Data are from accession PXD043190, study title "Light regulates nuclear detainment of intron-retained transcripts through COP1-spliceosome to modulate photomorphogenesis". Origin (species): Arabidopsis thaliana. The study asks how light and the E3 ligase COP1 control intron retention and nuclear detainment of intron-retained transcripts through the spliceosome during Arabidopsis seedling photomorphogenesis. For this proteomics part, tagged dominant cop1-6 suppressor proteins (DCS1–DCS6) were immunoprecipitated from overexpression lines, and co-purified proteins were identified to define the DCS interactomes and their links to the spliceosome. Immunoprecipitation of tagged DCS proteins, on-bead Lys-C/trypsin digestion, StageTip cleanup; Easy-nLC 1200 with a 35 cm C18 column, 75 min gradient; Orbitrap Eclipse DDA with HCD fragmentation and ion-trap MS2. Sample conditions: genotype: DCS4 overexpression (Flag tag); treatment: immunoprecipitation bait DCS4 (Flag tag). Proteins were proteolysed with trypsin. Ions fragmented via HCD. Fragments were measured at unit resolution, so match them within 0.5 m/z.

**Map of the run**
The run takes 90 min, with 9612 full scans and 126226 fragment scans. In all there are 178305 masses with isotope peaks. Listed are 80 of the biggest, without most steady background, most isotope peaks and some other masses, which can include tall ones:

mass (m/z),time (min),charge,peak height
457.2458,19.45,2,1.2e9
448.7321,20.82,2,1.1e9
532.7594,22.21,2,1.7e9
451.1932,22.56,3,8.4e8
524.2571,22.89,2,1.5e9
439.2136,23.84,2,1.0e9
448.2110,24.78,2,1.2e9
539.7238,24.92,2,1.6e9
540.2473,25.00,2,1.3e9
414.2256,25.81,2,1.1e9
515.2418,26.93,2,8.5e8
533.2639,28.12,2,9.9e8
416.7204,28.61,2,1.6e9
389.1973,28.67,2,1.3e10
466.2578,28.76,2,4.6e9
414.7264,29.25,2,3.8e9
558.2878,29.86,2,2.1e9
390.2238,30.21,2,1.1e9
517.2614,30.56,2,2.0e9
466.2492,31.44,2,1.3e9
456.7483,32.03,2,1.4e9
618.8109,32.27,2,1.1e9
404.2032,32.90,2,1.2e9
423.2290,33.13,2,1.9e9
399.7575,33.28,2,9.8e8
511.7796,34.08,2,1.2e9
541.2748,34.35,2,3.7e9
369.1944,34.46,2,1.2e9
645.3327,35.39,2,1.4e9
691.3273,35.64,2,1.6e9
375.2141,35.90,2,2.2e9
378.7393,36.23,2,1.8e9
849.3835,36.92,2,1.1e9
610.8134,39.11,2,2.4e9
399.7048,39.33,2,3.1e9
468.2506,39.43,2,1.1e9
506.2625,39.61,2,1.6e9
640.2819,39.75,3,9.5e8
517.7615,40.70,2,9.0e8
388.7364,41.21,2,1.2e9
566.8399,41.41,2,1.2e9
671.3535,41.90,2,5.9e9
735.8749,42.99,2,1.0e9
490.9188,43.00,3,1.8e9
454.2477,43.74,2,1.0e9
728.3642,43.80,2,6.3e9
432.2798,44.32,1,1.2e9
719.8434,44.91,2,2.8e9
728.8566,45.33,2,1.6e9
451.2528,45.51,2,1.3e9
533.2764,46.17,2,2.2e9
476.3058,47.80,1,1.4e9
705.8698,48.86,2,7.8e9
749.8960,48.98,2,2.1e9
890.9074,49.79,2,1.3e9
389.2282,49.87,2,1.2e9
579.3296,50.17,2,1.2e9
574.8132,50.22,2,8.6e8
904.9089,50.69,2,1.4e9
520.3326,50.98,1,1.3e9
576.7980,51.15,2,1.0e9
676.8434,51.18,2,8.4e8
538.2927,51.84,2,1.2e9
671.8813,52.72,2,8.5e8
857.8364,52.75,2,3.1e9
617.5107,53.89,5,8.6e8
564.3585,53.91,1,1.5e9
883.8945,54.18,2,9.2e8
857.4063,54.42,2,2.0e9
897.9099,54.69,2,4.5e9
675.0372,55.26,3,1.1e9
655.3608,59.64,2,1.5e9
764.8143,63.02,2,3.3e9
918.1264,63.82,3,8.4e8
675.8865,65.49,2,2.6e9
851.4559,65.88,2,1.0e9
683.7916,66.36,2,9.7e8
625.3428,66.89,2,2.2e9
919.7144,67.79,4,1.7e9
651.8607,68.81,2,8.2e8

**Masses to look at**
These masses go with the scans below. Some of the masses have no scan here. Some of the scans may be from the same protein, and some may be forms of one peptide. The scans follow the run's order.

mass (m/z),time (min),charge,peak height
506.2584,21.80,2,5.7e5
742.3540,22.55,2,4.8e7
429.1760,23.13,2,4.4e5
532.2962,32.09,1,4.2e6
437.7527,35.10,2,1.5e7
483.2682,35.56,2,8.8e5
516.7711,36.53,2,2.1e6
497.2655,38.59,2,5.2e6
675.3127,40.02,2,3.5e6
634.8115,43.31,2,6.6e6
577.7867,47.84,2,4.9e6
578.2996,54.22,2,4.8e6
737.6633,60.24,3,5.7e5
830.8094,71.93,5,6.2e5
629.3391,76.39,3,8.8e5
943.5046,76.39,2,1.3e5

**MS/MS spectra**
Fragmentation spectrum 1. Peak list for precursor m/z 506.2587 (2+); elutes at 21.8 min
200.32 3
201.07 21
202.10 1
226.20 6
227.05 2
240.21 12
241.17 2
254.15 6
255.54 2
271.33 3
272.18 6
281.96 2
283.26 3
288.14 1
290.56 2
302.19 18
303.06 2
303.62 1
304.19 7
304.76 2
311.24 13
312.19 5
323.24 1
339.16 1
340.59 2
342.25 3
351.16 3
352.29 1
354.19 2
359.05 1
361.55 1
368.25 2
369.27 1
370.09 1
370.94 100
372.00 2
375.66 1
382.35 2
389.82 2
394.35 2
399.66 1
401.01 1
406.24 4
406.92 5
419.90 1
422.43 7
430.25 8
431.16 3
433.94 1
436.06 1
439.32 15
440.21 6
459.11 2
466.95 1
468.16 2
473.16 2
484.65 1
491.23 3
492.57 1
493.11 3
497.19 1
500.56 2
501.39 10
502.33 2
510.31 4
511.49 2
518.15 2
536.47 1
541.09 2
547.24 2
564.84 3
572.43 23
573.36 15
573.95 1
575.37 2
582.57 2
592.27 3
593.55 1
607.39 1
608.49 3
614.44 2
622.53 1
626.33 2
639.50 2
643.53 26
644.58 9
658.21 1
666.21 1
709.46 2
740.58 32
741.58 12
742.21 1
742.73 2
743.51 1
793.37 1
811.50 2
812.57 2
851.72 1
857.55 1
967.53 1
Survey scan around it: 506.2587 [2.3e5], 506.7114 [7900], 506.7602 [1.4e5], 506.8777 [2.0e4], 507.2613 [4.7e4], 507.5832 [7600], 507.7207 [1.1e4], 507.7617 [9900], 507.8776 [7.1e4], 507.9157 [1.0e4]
Fragment assignments: y3 at 302.19 | y4 at 430.25 | y5 at 501.39 | y6 at 572.43 | y7 at 643.53 | y8 at 740.58 | y8^2 at 370.94 | y9^2 at 406.24 | b2 at 201.07 | b3 at 272.18 | y7-NH3 at 626.33 | b3-H2O at 254.15 | b4-H2O at 351.16 | y4 M+1 at 431.16 | y5 M+1 at 502.33 | y7 M+1 at 644.58 | y8 M+1 at 741.58
Top hit: EAAPAAAKPAD
Est. probability: 0.99

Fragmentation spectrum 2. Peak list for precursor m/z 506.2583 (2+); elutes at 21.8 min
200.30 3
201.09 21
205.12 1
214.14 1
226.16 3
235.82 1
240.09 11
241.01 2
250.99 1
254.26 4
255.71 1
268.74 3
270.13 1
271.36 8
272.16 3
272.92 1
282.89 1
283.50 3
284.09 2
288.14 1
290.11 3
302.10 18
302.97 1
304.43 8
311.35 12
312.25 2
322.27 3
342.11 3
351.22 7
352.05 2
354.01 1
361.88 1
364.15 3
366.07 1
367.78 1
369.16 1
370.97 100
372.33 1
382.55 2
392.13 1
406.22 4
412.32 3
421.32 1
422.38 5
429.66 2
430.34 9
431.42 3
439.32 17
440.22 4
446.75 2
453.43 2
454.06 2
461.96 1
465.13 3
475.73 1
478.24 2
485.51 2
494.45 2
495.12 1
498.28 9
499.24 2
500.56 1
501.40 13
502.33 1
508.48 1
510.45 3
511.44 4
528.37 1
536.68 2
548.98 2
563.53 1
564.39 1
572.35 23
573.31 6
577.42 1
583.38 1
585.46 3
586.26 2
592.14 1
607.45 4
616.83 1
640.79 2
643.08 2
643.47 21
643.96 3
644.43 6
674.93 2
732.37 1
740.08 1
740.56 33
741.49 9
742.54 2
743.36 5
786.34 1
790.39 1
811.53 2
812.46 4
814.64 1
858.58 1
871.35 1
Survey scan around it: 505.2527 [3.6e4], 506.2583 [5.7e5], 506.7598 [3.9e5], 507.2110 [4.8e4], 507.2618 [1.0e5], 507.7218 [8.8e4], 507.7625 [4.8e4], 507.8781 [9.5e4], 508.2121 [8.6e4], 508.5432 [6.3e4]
Same precursor as scan 1 and at about the same time. Shared peaks include that scan's b2, y3, y4, y5, y6, y7, y8 and y8^2.
Fragment assignments: y3 at 302.10 | y4 at 430.34 | y5 at 501.40 | y6 at 572.35 | y7 at 643.47 | y8 at 740.56 | y8^2 at 370.97 | y9 at 811.53 | b2 at 201.09 | b6 at 511.44 | b3-H2O at 254.26 | b4-H2O at 351.22 | b5-H2O at 422.38 | b4-H2O M+1 at 352.05 | y4 M+1 at 431.42 | y5 M+1 at 502.33 | y6 M+1 at 573.31 | y8 M+1 at 741.49
Top hit: EAAPAAAKPAD
Est. probability: 0.99

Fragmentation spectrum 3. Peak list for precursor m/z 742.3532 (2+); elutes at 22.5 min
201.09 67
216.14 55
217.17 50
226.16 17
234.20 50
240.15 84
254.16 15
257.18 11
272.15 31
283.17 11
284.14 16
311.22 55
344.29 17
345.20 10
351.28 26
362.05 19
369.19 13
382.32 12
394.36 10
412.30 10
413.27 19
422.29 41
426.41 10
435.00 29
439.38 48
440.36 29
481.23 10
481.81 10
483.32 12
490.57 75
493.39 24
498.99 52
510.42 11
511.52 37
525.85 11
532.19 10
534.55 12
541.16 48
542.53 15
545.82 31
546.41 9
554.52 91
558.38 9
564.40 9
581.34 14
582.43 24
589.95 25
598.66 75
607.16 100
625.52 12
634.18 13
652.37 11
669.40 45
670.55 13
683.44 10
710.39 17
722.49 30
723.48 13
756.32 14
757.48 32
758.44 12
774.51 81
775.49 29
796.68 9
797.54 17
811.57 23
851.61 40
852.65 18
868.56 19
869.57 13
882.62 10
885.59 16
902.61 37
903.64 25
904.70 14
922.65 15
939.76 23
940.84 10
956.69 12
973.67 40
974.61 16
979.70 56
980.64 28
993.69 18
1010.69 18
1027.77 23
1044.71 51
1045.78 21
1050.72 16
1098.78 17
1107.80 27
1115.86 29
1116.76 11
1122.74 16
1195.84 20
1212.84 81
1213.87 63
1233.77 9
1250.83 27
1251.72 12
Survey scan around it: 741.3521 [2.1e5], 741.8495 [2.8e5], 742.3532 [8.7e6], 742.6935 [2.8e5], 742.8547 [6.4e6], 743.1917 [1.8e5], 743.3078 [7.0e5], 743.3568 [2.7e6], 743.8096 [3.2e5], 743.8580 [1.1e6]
Against scan 1, this peptide measures about 472.19 Da heavier. Shared peaks include that scan's b2 and b3. Moved by the same mass: that scan's y3 to 774.51 (y7 here), y4 to 902.61 (y8 here), y5 to 973.67 (y9 here), y6 to 1044.71 (y10 here), y7 to 1115.86 (y11 here).
Fragment assignments: y2 at 234.20 | y7 at 774.51 | y8 at 902.61 | y9 at 973.67 | y10 at 1044.71 | y11 at 1115.86 | y12 at 1212.84 | y12^2 at 607.16 | b2 at 201.09 | b3 at 272.15 | b4 at 369.19 | b6 at 511.52 | b7 at 582.43 | b8 at 710.39 | b11 at 993.69 | b12 at 1122.74 | b13 at 1250.83 | y3-H2O at 344.29 | y8-NH3 at 885.59 | b3-H2O at 254.16 | b4-H2O at 351.28 | b5-H2O at 422.29 | b6-H2O at 493.39 | b7-H2O at 564.40 | b13-NH3 at 1233.77 | a5 at 412.30 | y7 M+1 at 775.49 | y8 M+1 at 903.64 | y9 M+1 at 974.61 | y10 M+1 at 1045.78 | y11 M+1 at 1116.76 | y12 M+1 at 1213.87 | b13 M+1 at 1251.72
Top hit: EAAPAAAKPADEQQS
Est. probability: 0.99

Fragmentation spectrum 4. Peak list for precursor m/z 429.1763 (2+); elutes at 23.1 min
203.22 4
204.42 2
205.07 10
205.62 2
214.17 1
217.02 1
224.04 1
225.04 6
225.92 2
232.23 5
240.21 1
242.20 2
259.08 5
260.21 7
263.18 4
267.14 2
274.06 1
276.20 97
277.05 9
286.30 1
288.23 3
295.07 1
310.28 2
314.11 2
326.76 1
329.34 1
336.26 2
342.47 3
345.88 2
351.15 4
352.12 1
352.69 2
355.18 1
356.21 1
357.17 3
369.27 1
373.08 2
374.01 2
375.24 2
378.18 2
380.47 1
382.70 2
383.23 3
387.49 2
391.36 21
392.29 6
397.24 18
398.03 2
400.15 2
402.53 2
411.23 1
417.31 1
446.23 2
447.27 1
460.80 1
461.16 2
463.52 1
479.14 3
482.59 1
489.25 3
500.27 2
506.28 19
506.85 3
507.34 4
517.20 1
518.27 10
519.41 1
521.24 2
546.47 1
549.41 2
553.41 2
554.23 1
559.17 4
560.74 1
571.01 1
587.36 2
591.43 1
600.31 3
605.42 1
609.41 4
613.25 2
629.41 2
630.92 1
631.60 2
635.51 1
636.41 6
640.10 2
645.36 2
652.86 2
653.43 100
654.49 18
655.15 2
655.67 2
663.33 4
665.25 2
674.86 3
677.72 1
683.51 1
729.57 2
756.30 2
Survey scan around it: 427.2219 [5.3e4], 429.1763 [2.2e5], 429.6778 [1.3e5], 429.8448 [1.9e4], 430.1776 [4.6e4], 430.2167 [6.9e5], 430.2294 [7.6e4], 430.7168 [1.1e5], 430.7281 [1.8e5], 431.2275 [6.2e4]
Fragment assignments: y2 at 276.20 | y3 at 391.36 | y4 at 506.28 | y5 at 653.43 | b2 at 205.07 | y4-NH3 at 489.25 | y5-NH3 at 636.41 | y3 M+1 at 392.29 | y5 M+1 at 654.49
Top hit: GM(+15.99)FDDTR
Est. probability: 0.99

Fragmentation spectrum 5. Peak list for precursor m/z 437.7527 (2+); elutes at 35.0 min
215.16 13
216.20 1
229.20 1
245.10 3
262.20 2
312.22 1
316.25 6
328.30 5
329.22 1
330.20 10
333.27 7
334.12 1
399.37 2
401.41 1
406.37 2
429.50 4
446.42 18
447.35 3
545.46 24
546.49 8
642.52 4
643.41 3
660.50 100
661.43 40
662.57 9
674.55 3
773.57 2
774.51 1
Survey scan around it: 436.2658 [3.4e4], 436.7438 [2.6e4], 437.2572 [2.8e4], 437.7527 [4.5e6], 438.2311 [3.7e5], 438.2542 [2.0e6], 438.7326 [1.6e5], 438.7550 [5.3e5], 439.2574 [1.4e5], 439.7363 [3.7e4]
Fragment assignments: y3 at 333.27 | y4 at 446.42 | y5 at 545.46 | y6 at 660.50 | y7 at 773.57 | b2 at 215.16 | b3 at 330.20 | y3-NH3 at 316.25 | y6-H2O at 642.52 | b3-H2O at 312.22 | y4 M+1 at 447.35 | y5 M+1 at 546.49 | y6 M+1 at 661.43 | y7 M+1 at 774.51
Top hit: TIDVIASR
Est. probability: 0.99

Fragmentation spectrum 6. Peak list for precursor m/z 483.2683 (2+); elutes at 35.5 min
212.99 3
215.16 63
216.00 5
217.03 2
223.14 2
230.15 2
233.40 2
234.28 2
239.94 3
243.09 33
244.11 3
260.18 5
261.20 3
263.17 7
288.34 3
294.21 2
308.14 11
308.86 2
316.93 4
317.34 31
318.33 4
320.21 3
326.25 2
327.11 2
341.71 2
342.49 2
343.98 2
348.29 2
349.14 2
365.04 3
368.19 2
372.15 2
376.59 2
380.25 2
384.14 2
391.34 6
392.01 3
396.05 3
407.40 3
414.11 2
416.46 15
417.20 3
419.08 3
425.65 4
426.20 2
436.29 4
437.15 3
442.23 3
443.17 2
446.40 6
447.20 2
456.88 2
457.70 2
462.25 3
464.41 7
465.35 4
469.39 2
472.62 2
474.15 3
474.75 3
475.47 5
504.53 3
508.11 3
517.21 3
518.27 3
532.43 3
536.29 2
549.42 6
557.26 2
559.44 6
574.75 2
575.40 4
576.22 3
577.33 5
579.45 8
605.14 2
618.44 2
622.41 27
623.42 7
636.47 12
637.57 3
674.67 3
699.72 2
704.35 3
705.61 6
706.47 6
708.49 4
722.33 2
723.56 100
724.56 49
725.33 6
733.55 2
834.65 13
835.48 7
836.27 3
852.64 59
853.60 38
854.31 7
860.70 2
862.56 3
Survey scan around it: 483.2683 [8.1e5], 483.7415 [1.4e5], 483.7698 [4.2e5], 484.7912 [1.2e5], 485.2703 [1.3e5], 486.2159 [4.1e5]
Fragment assignments: y3 at 317.34 | y4 at 416.46 | y5 at 579.45 | y6 at 636.47 | y7 at 723.56 | y8 at 852.64 | b2 at 243.09 | y8-H2O at 834.65 | b5-H2O at 532.43 | a2 at 215.16 | y6 M+1 at 637.57 | y7 M+1 at 724.56 | y8 M+1 at 853.60
Top hit: IESGYVGLK
Est. probability: 0.99

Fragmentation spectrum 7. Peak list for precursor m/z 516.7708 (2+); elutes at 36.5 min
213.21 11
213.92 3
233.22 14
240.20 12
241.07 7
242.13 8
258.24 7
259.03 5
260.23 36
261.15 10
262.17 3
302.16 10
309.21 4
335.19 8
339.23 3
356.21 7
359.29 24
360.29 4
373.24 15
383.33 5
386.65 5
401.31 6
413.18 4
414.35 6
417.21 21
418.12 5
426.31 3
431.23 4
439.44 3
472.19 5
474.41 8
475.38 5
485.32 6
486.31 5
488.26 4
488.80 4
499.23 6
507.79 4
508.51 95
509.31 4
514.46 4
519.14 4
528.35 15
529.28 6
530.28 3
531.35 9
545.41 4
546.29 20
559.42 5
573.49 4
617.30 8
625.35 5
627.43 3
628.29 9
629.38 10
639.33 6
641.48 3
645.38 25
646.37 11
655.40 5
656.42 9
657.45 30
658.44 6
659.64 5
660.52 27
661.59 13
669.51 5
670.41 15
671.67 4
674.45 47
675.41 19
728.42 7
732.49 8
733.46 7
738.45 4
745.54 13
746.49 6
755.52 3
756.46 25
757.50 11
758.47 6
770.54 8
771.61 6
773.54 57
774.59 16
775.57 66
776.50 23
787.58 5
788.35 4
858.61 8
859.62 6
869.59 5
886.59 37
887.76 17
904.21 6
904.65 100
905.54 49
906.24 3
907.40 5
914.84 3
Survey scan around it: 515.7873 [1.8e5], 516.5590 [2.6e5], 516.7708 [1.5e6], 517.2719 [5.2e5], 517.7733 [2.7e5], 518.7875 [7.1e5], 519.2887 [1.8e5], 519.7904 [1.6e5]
Fragment assignments: y2 at 260.23 | y3 at 359.29 | y4 at 474.41 | y5 at 660.52 | y6 at 775.57 | y7 at 904.65 | b2 at 258.24 | b3 at 373.24 | b4 at 559.42 | b5 at 674.45 | b6 at 773.54 | b7 at 886.59 | b2-H2O at 240.20 | b3-NH3 at 356.21 | b5-H2O at 656.42 | b5-NH3 at 657.45 | b6-H2O at 755.52 | b6-NH3 at 756.46 | b7-NH3 at 869.59 | a6 at 745.54 | y3 M+1 at 360.29 | b5-NH3 M+1 at 658.44 | y5 M+1 at 661.59 | b5 M+1 at 675.41 | b6-NH3 M+1 at 757.50 | b6 M+1 at 774.59 | y6 M+1 at 776.50 | b7 M+1 at 887.76 | y7 M+1 at 905.54
Top hit: KEDWDVIK
Est. probability: 0.99

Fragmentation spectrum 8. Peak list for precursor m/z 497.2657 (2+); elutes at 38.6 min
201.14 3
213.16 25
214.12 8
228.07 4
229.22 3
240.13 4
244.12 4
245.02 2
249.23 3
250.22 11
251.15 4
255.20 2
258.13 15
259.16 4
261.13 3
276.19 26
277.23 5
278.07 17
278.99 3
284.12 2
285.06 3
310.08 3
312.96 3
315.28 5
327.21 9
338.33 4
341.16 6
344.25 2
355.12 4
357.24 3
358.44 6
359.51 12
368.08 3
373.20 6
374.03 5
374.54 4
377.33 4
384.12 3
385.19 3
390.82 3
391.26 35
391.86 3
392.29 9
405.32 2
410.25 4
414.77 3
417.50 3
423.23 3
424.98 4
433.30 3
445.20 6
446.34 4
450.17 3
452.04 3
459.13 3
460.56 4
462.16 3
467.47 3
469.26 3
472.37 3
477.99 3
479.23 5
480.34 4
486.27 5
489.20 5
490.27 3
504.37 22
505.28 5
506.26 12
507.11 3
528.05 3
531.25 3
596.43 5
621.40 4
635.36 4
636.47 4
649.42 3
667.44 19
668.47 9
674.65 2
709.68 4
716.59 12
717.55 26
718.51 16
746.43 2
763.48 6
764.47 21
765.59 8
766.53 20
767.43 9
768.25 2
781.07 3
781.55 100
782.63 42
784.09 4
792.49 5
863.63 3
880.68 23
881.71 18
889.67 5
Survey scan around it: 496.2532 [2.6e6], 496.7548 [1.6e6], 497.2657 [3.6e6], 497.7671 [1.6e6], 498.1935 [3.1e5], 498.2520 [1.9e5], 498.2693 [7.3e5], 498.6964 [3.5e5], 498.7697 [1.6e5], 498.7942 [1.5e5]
Fragment assignments: y2 at 276.19 | y3 at 391.26 | y4 at 504.37 | y5 at 667.44 | y6 at 781.55 | y7 at 880.68 | b2 at 213.16 | b3 at 327.21 | y5-H2O at 649.42 | y6-H2O at 763.48 | y6-NH3 at 764.47 | b4-H2O at 472.37 | y4 M+1 at 505.28 | y5 M+1 at 668.47 | y6-NH3 M+1 at 765.59 | y6 M+1 at 782.63
Top hit: LVNYLDEK
Est. probability: 0.99

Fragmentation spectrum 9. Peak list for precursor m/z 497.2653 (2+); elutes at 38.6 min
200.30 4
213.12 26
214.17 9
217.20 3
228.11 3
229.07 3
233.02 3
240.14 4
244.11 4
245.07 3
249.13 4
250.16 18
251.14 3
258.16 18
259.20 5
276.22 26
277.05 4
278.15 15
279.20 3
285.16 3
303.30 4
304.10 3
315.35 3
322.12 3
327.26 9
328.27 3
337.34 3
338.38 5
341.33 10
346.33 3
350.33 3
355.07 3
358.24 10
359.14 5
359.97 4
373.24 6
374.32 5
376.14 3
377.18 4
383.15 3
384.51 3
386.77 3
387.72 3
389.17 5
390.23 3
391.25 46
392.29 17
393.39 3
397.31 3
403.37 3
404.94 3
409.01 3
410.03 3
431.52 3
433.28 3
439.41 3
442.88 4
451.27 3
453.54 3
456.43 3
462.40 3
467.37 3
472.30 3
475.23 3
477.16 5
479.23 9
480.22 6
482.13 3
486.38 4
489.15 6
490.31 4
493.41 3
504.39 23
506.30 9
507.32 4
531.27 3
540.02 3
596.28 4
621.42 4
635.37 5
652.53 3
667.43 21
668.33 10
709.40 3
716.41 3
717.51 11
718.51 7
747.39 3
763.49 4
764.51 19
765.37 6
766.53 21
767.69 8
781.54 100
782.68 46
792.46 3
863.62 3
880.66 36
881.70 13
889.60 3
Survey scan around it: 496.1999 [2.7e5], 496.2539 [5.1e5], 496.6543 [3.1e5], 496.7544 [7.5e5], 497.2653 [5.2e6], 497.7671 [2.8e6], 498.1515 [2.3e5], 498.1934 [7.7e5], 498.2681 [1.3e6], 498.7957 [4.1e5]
The same precursor as scan 8 and at about the same time. The peaks in common include that scan's b2, b3, y2, y3, y4, y5, y6 and y7.
Fragment assignments: y2 at 276.22 | y3 at 391.25 | y4 at 504.39 | y5 at 667.43 | y6 at 781.54 | y7 at 880.66 | b2 at 213.12 | b3 at 327.26 | y2-H2O at 258.16 | y3-H2O at 373.24 | y4-H2O at 486.38 | y6-H2O at 763.49 | y6-NH3 at 764.51 | b4-H2O at 472.30 | y3 M+1 at 392.29 | y5 M+1 at 668.33 | y6-NH3 M+1 at 765.37 | y6 M+1 at 782.68 | y7 M+1 at 881.70
Top hit: LVNYLDEK
Est. probability: 0.99

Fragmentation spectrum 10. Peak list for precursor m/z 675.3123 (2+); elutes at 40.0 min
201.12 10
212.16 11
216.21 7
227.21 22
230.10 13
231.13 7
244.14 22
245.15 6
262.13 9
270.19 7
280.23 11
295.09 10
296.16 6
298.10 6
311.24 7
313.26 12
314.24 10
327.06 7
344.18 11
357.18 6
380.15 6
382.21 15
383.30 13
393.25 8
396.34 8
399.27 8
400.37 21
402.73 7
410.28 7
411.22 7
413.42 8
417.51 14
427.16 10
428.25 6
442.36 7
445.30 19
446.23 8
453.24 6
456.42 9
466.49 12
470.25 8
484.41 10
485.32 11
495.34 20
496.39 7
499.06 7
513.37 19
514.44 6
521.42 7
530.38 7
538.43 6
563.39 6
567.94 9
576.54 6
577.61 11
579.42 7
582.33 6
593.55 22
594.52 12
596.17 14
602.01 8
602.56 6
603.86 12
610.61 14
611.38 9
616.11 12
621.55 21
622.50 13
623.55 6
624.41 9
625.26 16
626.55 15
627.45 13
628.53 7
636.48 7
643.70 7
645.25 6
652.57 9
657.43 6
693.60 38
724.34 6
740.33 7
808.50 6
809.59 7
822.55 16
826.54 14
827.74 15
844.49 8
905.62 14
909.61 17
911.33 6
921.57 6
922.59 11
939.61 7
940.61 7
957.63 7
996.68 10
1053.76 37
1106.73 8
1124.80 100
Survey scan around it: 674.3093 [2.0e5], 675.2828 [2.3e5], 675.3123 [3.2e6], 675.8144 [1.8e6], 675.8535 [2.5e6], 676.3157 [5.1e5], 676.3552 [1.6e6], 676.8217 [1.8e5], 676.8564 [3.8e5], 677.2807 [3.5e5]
Fragment assignments: y3 at 280.23 | y4 at 393.25 | y6 at 593.55 | y8 at 808.50 | y9 at 905.62 | b2 at 230.10 | b3 at 344.18 | b4 at 445.30 | b8 at 844.49 | b9 at 957.63 | y3-H2O at 262.13 | b2-H2O at 212.16 | b4-H2O at 427.16 | b7-NH3 at 740.33 | b8-H2O at 826.54 | b9-H2O at 939.61 | b4 M+1 at 446.23 | y6 M+1 at 594.52
Top hit: DNNTPSQSIISSS
Est. probability: 0.99

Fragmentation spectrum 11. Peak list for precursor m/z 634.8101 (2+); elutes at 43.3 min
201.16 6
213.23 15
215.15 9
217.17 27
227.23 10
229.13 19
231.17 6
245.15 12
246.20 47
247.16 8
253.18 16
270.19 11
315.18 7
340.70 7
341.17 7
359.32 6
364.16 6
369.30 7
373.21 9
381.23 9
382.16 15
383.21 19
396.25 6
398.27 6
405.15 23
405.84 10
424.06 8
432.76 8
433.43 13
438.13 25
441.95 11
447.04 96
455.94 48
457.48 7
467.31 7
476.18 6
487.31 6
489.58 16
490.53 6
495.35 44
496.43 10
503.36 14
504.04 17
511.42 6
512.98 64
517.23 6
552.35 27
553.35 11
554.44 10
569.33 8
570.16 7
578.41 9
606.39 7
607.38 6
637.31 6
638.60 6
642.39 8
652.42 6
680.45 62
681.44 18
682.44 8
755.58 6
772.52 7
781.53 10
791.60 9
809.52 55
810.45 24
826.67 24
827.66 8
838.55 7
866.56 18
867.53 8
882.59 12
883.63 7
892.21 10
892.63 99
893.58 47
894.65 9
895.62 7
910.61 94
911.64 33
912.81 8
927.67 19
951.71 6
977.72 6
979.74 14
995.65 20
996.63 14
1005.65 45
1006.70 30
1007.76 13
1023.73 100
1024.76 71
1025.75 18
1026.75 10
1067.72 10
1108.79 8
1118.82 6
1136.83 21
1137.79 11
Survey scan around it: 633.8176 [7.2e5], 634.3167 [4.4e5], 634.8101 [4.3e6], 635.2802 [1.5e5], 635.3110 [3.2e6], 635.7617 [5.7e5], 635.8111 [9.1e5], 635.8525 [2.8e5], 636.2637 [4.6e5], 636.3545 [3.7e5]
Fragment assignments: y2 at 246.20 | y3 at 359.32 | b2 at 253.18 | b3 at 382.16 | b4 at 495.35 | b5 at 552.35 | b6 at 680.45 | b7 at 809.52 | b8 at 910.61 | b8^2 at 455.94 | b9 at 1023.73 | b10 at 1136.83 | b3-H2O at 364.16 | b7-H2O at 791.60 | b9-H2O at 1005.65 | b10-H2O at 1118.82 | a4 at 467.31 | a6 at 652.42 | a10 at 1108.79 | b4 M+1 at 496.43 | b5 M+1 at 553.35 | b6 M+1 at 681.44 | b7 M+1 at 810.45 | b8 M+1 at 911.64 | b9-H2O M+1 at 1006.70 | b9 M+1 at 1024.76 | b10 M+1 at 1137.79
Top hit: HDELGQETLLN
Est. probability: 0.99

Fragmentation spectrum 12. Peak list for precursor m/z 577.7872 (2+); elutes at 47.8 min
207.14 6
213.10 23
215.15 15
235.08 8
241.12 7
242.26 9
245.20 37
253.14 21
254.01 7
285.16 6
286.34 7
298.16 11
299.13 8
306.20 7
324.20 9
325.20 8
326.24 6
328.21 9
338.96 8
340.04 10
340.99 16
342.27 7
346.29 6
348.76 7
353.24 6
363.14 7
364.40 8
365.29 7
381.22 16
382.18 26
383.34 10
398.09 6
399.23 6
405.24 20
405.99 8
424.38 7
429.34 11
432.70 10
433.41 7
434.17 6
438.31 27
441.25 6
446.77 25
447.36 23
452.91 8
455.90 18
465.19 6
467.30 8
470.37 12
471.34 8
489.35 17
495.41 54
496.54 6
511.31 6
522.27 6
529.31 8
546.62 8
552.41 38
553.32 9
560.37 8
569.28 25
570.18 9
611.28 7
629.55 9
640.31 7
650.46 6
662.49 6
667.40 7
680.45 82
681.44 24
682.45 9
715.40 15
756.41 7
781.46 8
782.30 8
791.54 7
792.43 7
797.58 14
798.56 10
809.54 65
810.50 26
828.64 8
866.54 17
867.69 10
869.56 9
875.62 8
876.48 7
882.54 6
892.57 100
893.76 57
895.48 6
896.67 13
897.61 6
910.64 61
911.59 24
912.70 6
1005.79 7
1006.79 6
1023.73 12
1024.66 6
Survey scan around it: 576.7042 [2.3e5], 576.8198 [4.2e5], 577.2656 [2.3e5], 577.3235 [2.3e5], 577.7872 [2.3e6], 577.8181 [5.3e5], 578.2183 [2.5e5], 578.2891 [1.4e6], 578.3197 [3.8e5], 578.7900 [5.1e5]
Relative to scan 11, the neutral mass is about 114.05 Da lighter. Recurring here: that scan's b2, b3, b4, b5, b6, b7, b8 and b9. Moved by the same mass: that scan's y3 to 245.20 (y2 here).
Fragment assignments: y2 at 245.20 | y3 at 346.29 | b2 at 253.14 | b3 at 382.18 | b4 at 495.41 | b5 at 552.41 | b6 at 680.45 | b7 at 809.54 | b8 at 910.64 | b9 at 1023.73 | b2-H2O at 235.08 | b3-H2O at 364.40 | b6-H2O at 662.49 | b7-H2O at 791.54 | b7-NH3 at 792.43 | b8-H2O at 892.57 | a4 at 467.30 | b3 M+1 at 383.34 | b4 M+1 at 496.54 | b5 M+1 at 553.32 | b6 M+1 at 681.44 | b7 M+1 at 810.50 | b8-H2O M+1 at 893.76 | b8 M+1 at 911.59 | b9 M+1 at 1024.66
Top hit: HDELGQETLL
Est. probability: 0.99

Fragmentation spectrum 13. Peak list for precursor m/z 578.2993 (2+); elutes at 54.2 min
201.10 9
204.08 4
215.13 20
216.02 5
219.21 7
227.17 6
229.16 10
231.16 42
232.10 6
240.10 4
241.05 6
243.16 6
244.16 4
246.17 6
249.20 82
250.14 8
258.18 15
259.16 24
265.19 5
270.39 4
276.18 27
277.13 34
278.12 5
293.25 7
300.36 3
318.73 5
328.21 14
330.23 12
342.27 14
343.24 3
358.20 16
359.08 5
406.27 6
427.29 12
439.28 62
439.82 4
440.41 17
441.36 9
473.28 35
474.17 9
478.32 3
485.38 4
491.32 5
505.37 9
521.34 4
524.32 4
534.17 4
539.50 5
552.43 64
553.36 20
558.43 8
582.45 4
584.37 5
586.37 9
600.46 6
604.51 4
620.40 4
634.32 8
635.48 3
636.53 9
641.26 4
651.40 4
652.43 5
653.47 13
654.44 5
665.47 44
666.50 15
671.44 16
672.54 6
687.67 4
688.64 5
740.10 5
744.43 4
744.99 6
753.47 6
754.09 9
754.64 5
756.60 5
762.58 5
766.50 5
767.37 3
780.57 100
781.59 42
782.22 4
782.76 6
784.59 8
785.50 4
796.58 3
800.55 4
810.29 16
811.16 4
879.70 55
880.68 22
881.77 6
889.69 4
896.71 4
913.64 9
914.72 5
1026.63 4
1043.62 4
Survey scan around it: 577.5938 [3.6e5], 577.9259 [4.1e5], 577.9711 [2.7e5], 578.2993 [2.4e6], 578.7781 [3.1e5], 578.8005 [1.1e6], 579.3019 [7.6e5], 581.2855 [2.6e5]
Fragment assignments: y2 at 276.18 | y3 at 439.28 | y4 at 552.43 | y5 at 665.47 | y6 at 780.57 | y7 at 879.70 | y8 at 1026.63 | b2 at 277.13 | b4 at 491.32 | b5 at 604.51 | y2-H2O at 258.18 | y6-H2O at 762.58 | b3-H2O at 358.20 | b4-H2O at 473.28 | b5-H2O at 586.37 | a2 at 249.20 | b2-H2O or y2-NH3 at 259.16 | b3-H2O M+1 at 359.08 | b4-H2O M+1 at 474.17 | y4 M+1 at 553.36 | y5 M+1 at 666.50 | y6 M+1 at 781.59
Top hit: EFVDIIYEK
Est. probability: 0.99

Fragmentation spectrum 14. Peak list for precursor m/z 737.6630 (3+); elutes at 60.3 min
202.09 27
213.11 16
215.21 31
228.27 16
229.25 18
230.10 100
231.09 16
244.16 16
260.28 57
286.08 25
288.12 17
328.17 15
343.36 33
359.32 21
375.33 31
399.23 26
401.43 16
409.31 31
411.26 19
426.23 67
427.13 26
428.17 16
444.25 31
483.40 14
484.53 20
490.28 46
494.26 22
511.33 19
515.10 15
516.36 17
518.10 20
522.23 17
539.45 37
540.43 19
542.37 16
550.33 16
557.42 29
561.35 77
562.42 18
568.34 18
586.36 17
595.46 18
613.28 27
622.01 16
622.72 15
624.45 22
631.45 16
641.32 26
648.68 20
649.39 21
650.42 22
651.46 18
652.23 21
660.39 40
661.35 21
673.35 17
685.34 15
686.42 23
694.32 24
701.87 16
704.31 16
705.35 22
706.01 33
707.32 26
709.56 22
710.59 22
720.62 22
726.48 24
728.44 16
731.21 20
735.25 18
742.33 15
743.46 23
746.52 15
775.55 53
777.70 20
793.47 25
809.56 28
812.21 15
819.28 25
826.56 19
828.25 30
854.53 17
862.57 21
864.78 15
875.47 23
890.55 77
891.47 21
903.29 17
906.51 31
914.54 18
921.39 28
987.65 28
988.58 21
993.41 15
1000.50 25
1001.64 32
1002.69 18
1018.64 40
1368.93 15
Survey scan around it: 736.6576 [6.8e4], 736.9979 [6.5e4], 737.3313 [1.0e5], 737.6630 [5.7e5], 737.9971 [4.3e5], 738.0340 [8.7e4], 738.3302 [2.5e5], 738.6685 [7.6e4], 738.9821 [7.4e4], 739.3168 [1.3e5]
Fragment assignments: y2 at 260.28 | y3 at 375.33 | y4 at 490.28 | y5 at 561.35 | y6 at 660.39 | y7 at 775.55 | y8 at 890.55 | y9 at 1018.64 | y13^2 at 735.25 | y14^2 at 828.25 | b2 at 230.10 | b3 at 343.36 | b4 at 444.25 | b5 at 557.42 | b6 at 743.46 | b2-NH3 at 213.11 | b4-H2O at 426.23 | b5-H2O at 539.45 | b8-NH3 at 914.54 | a2 at 202.09 | b4-H2O M+1 at 427.13 | y5 M+1 at 562.42 | y8 M+1 at 891.47
Top hit: DNLTLWTSDM(+15.99)QDDVADDIK
Est. probability: 0.99

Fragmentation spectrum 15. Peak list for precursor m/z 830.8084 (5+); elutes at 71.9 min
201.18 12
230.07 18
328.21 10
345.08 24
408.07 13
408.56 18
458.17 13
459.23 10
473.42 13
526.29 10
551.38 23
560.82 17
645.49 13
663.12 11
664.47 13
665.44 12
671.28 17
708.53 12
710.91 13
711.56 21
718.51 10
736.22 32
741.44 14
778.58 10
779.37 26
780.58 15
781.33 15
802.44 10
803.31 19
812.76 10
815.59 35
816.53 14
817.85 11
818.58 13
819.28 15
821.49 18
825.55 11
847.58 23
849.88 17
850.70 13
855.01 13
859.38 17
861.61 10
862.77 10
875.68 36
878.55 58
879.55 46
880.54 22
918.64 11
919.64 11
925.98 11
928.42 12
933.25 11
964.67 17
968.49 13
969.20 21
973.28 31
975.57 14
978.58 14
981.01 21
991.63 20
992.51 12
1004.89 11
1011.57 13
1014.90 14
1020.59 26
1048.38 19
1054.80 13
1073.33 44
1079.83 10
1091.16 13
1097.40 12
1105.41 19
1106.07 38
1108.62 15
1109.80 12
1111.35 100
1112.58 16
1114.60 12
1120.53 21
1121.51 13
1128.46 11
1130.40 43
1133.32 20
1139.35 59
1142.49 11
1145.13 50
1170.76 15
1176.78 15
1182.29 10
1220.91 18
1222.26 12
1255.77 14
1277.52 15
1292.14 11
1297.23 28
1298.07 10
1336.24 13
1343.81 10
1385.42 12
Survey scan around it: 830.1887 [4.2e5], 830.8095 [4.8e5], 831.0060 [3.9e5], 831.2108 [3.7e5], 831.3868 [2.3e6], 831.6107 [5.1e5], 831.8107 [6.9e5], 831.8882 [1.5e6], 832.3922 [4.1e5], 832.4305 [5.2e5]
Fragment assignments: none
Top hit: unassigned

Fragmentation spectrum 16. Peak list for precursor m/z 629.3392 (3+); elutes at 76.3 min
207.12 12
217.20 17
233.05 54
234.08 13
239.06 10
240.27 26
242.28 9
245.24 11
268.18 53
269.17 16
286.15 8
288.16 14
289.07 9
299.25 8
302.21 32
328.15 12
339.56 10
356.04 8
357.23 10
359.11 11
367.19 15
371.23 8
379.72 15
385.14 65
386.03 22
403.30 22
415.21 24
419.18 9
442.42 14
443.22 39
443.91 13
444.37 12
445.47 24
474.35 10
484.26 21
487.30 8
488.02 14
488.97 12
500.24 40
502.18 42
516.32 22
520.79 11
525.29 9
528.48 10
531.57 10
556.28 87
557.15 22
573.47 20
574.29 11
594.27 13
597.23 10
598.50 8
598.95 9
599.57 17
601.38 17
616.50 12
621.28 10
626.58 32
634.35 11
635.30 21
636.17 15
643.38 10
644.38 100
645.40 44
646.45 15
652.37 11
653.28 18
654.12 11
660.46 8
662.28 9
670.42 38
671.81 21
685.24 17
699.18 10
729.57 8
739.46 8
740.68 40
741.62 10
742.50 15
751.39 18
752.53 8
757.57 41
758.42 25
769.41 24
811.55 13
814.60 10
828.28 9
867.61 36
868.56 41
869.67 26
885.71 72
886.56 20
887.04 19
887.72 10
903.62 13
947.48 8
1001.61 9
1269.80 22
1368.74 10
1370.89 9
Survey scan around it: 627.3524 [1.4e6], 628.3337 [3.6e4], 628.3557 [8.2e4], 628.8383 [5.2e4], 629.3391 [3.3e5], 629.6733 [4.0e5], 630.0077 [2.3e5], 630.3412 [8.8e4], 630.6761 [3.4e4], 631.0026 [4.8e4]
Fragment assignments: y2 at 233.05 | y4 at 403.30 | y5 at 500.24 | y6 at 599.57 | y10 at 1001.61 | b5 at 573.47 | b8 at 885.71 | b14^2 at 742.50 | b8-H2O at 867.61 | a7 at 729.57 | b10-H2O^2 or b5-NH3 at 556.28 | b6 or b12^2 at 644.38 | b7-H2O or y8-H2O at 739.46 | y8 or b7 at 757.57 | b8 M+1 at 886.56
Top hit: QPAYLALQPFGTVPAVVD
Est. probability: 0.90

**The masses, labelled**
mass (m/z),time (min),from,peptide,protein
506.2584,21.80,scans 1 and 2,EAAPAAAKPAD,GRF1
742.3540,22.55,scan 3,EAAPAAAKPADEQQS,GRF1
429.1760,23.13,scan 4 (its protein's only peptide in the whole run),GM(+15.99)FDDTR,At4g15545 (rests on one peptide)
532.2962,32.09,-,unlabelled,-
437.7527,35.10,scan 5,TIDVIASR,RPN3A
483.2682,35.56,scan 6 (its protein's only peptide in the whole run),IESGYVGLK,MNS2 (rests on one peptide)
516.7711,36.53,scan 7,KEDWDVIK,RPP8
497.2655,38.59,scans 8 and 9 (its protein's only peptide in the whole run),LVNYLDEK,CDC25 (rests on one peptide)
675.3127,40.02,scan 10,DNNTPSQSIISSS,RPN3A
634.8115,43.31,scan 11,HDELGQETLLN,RPN3A (or a close relative)
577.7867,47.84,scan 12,HDELGQETLL,RPN3A (or a close relative)
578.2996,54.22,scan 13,EFVDIIYEK,MENB
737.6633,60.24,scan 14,DNLTLWTSDM(+15.99)QDDVADDIK,GRF1
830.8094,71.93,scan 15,unlabelled,-
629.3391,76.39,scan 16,QPAYLALQPFGTVPAVVD,GSTF9
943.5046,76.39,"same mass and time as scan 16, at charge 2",QPAYLALQPFGTVPAVVD,GSTF9

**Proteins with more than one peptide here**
- Scans 1, 2, 3 and 14: 3 peptides of 14-3-3-like protein GF14 chi (GRF1, P42643). These scans cover residues 234-267 of its 267 residues.
- Scans 5, 10, 11 and 12: 4 peptides of 26S proteasome non-ATPase regulatory subunit 3 homolog A (RPN3A, Q9LNU4). These scans cover residues 9-21, 156-163 and 196-206 of its 488 residues. 2 of the peptides could also come from a close relative.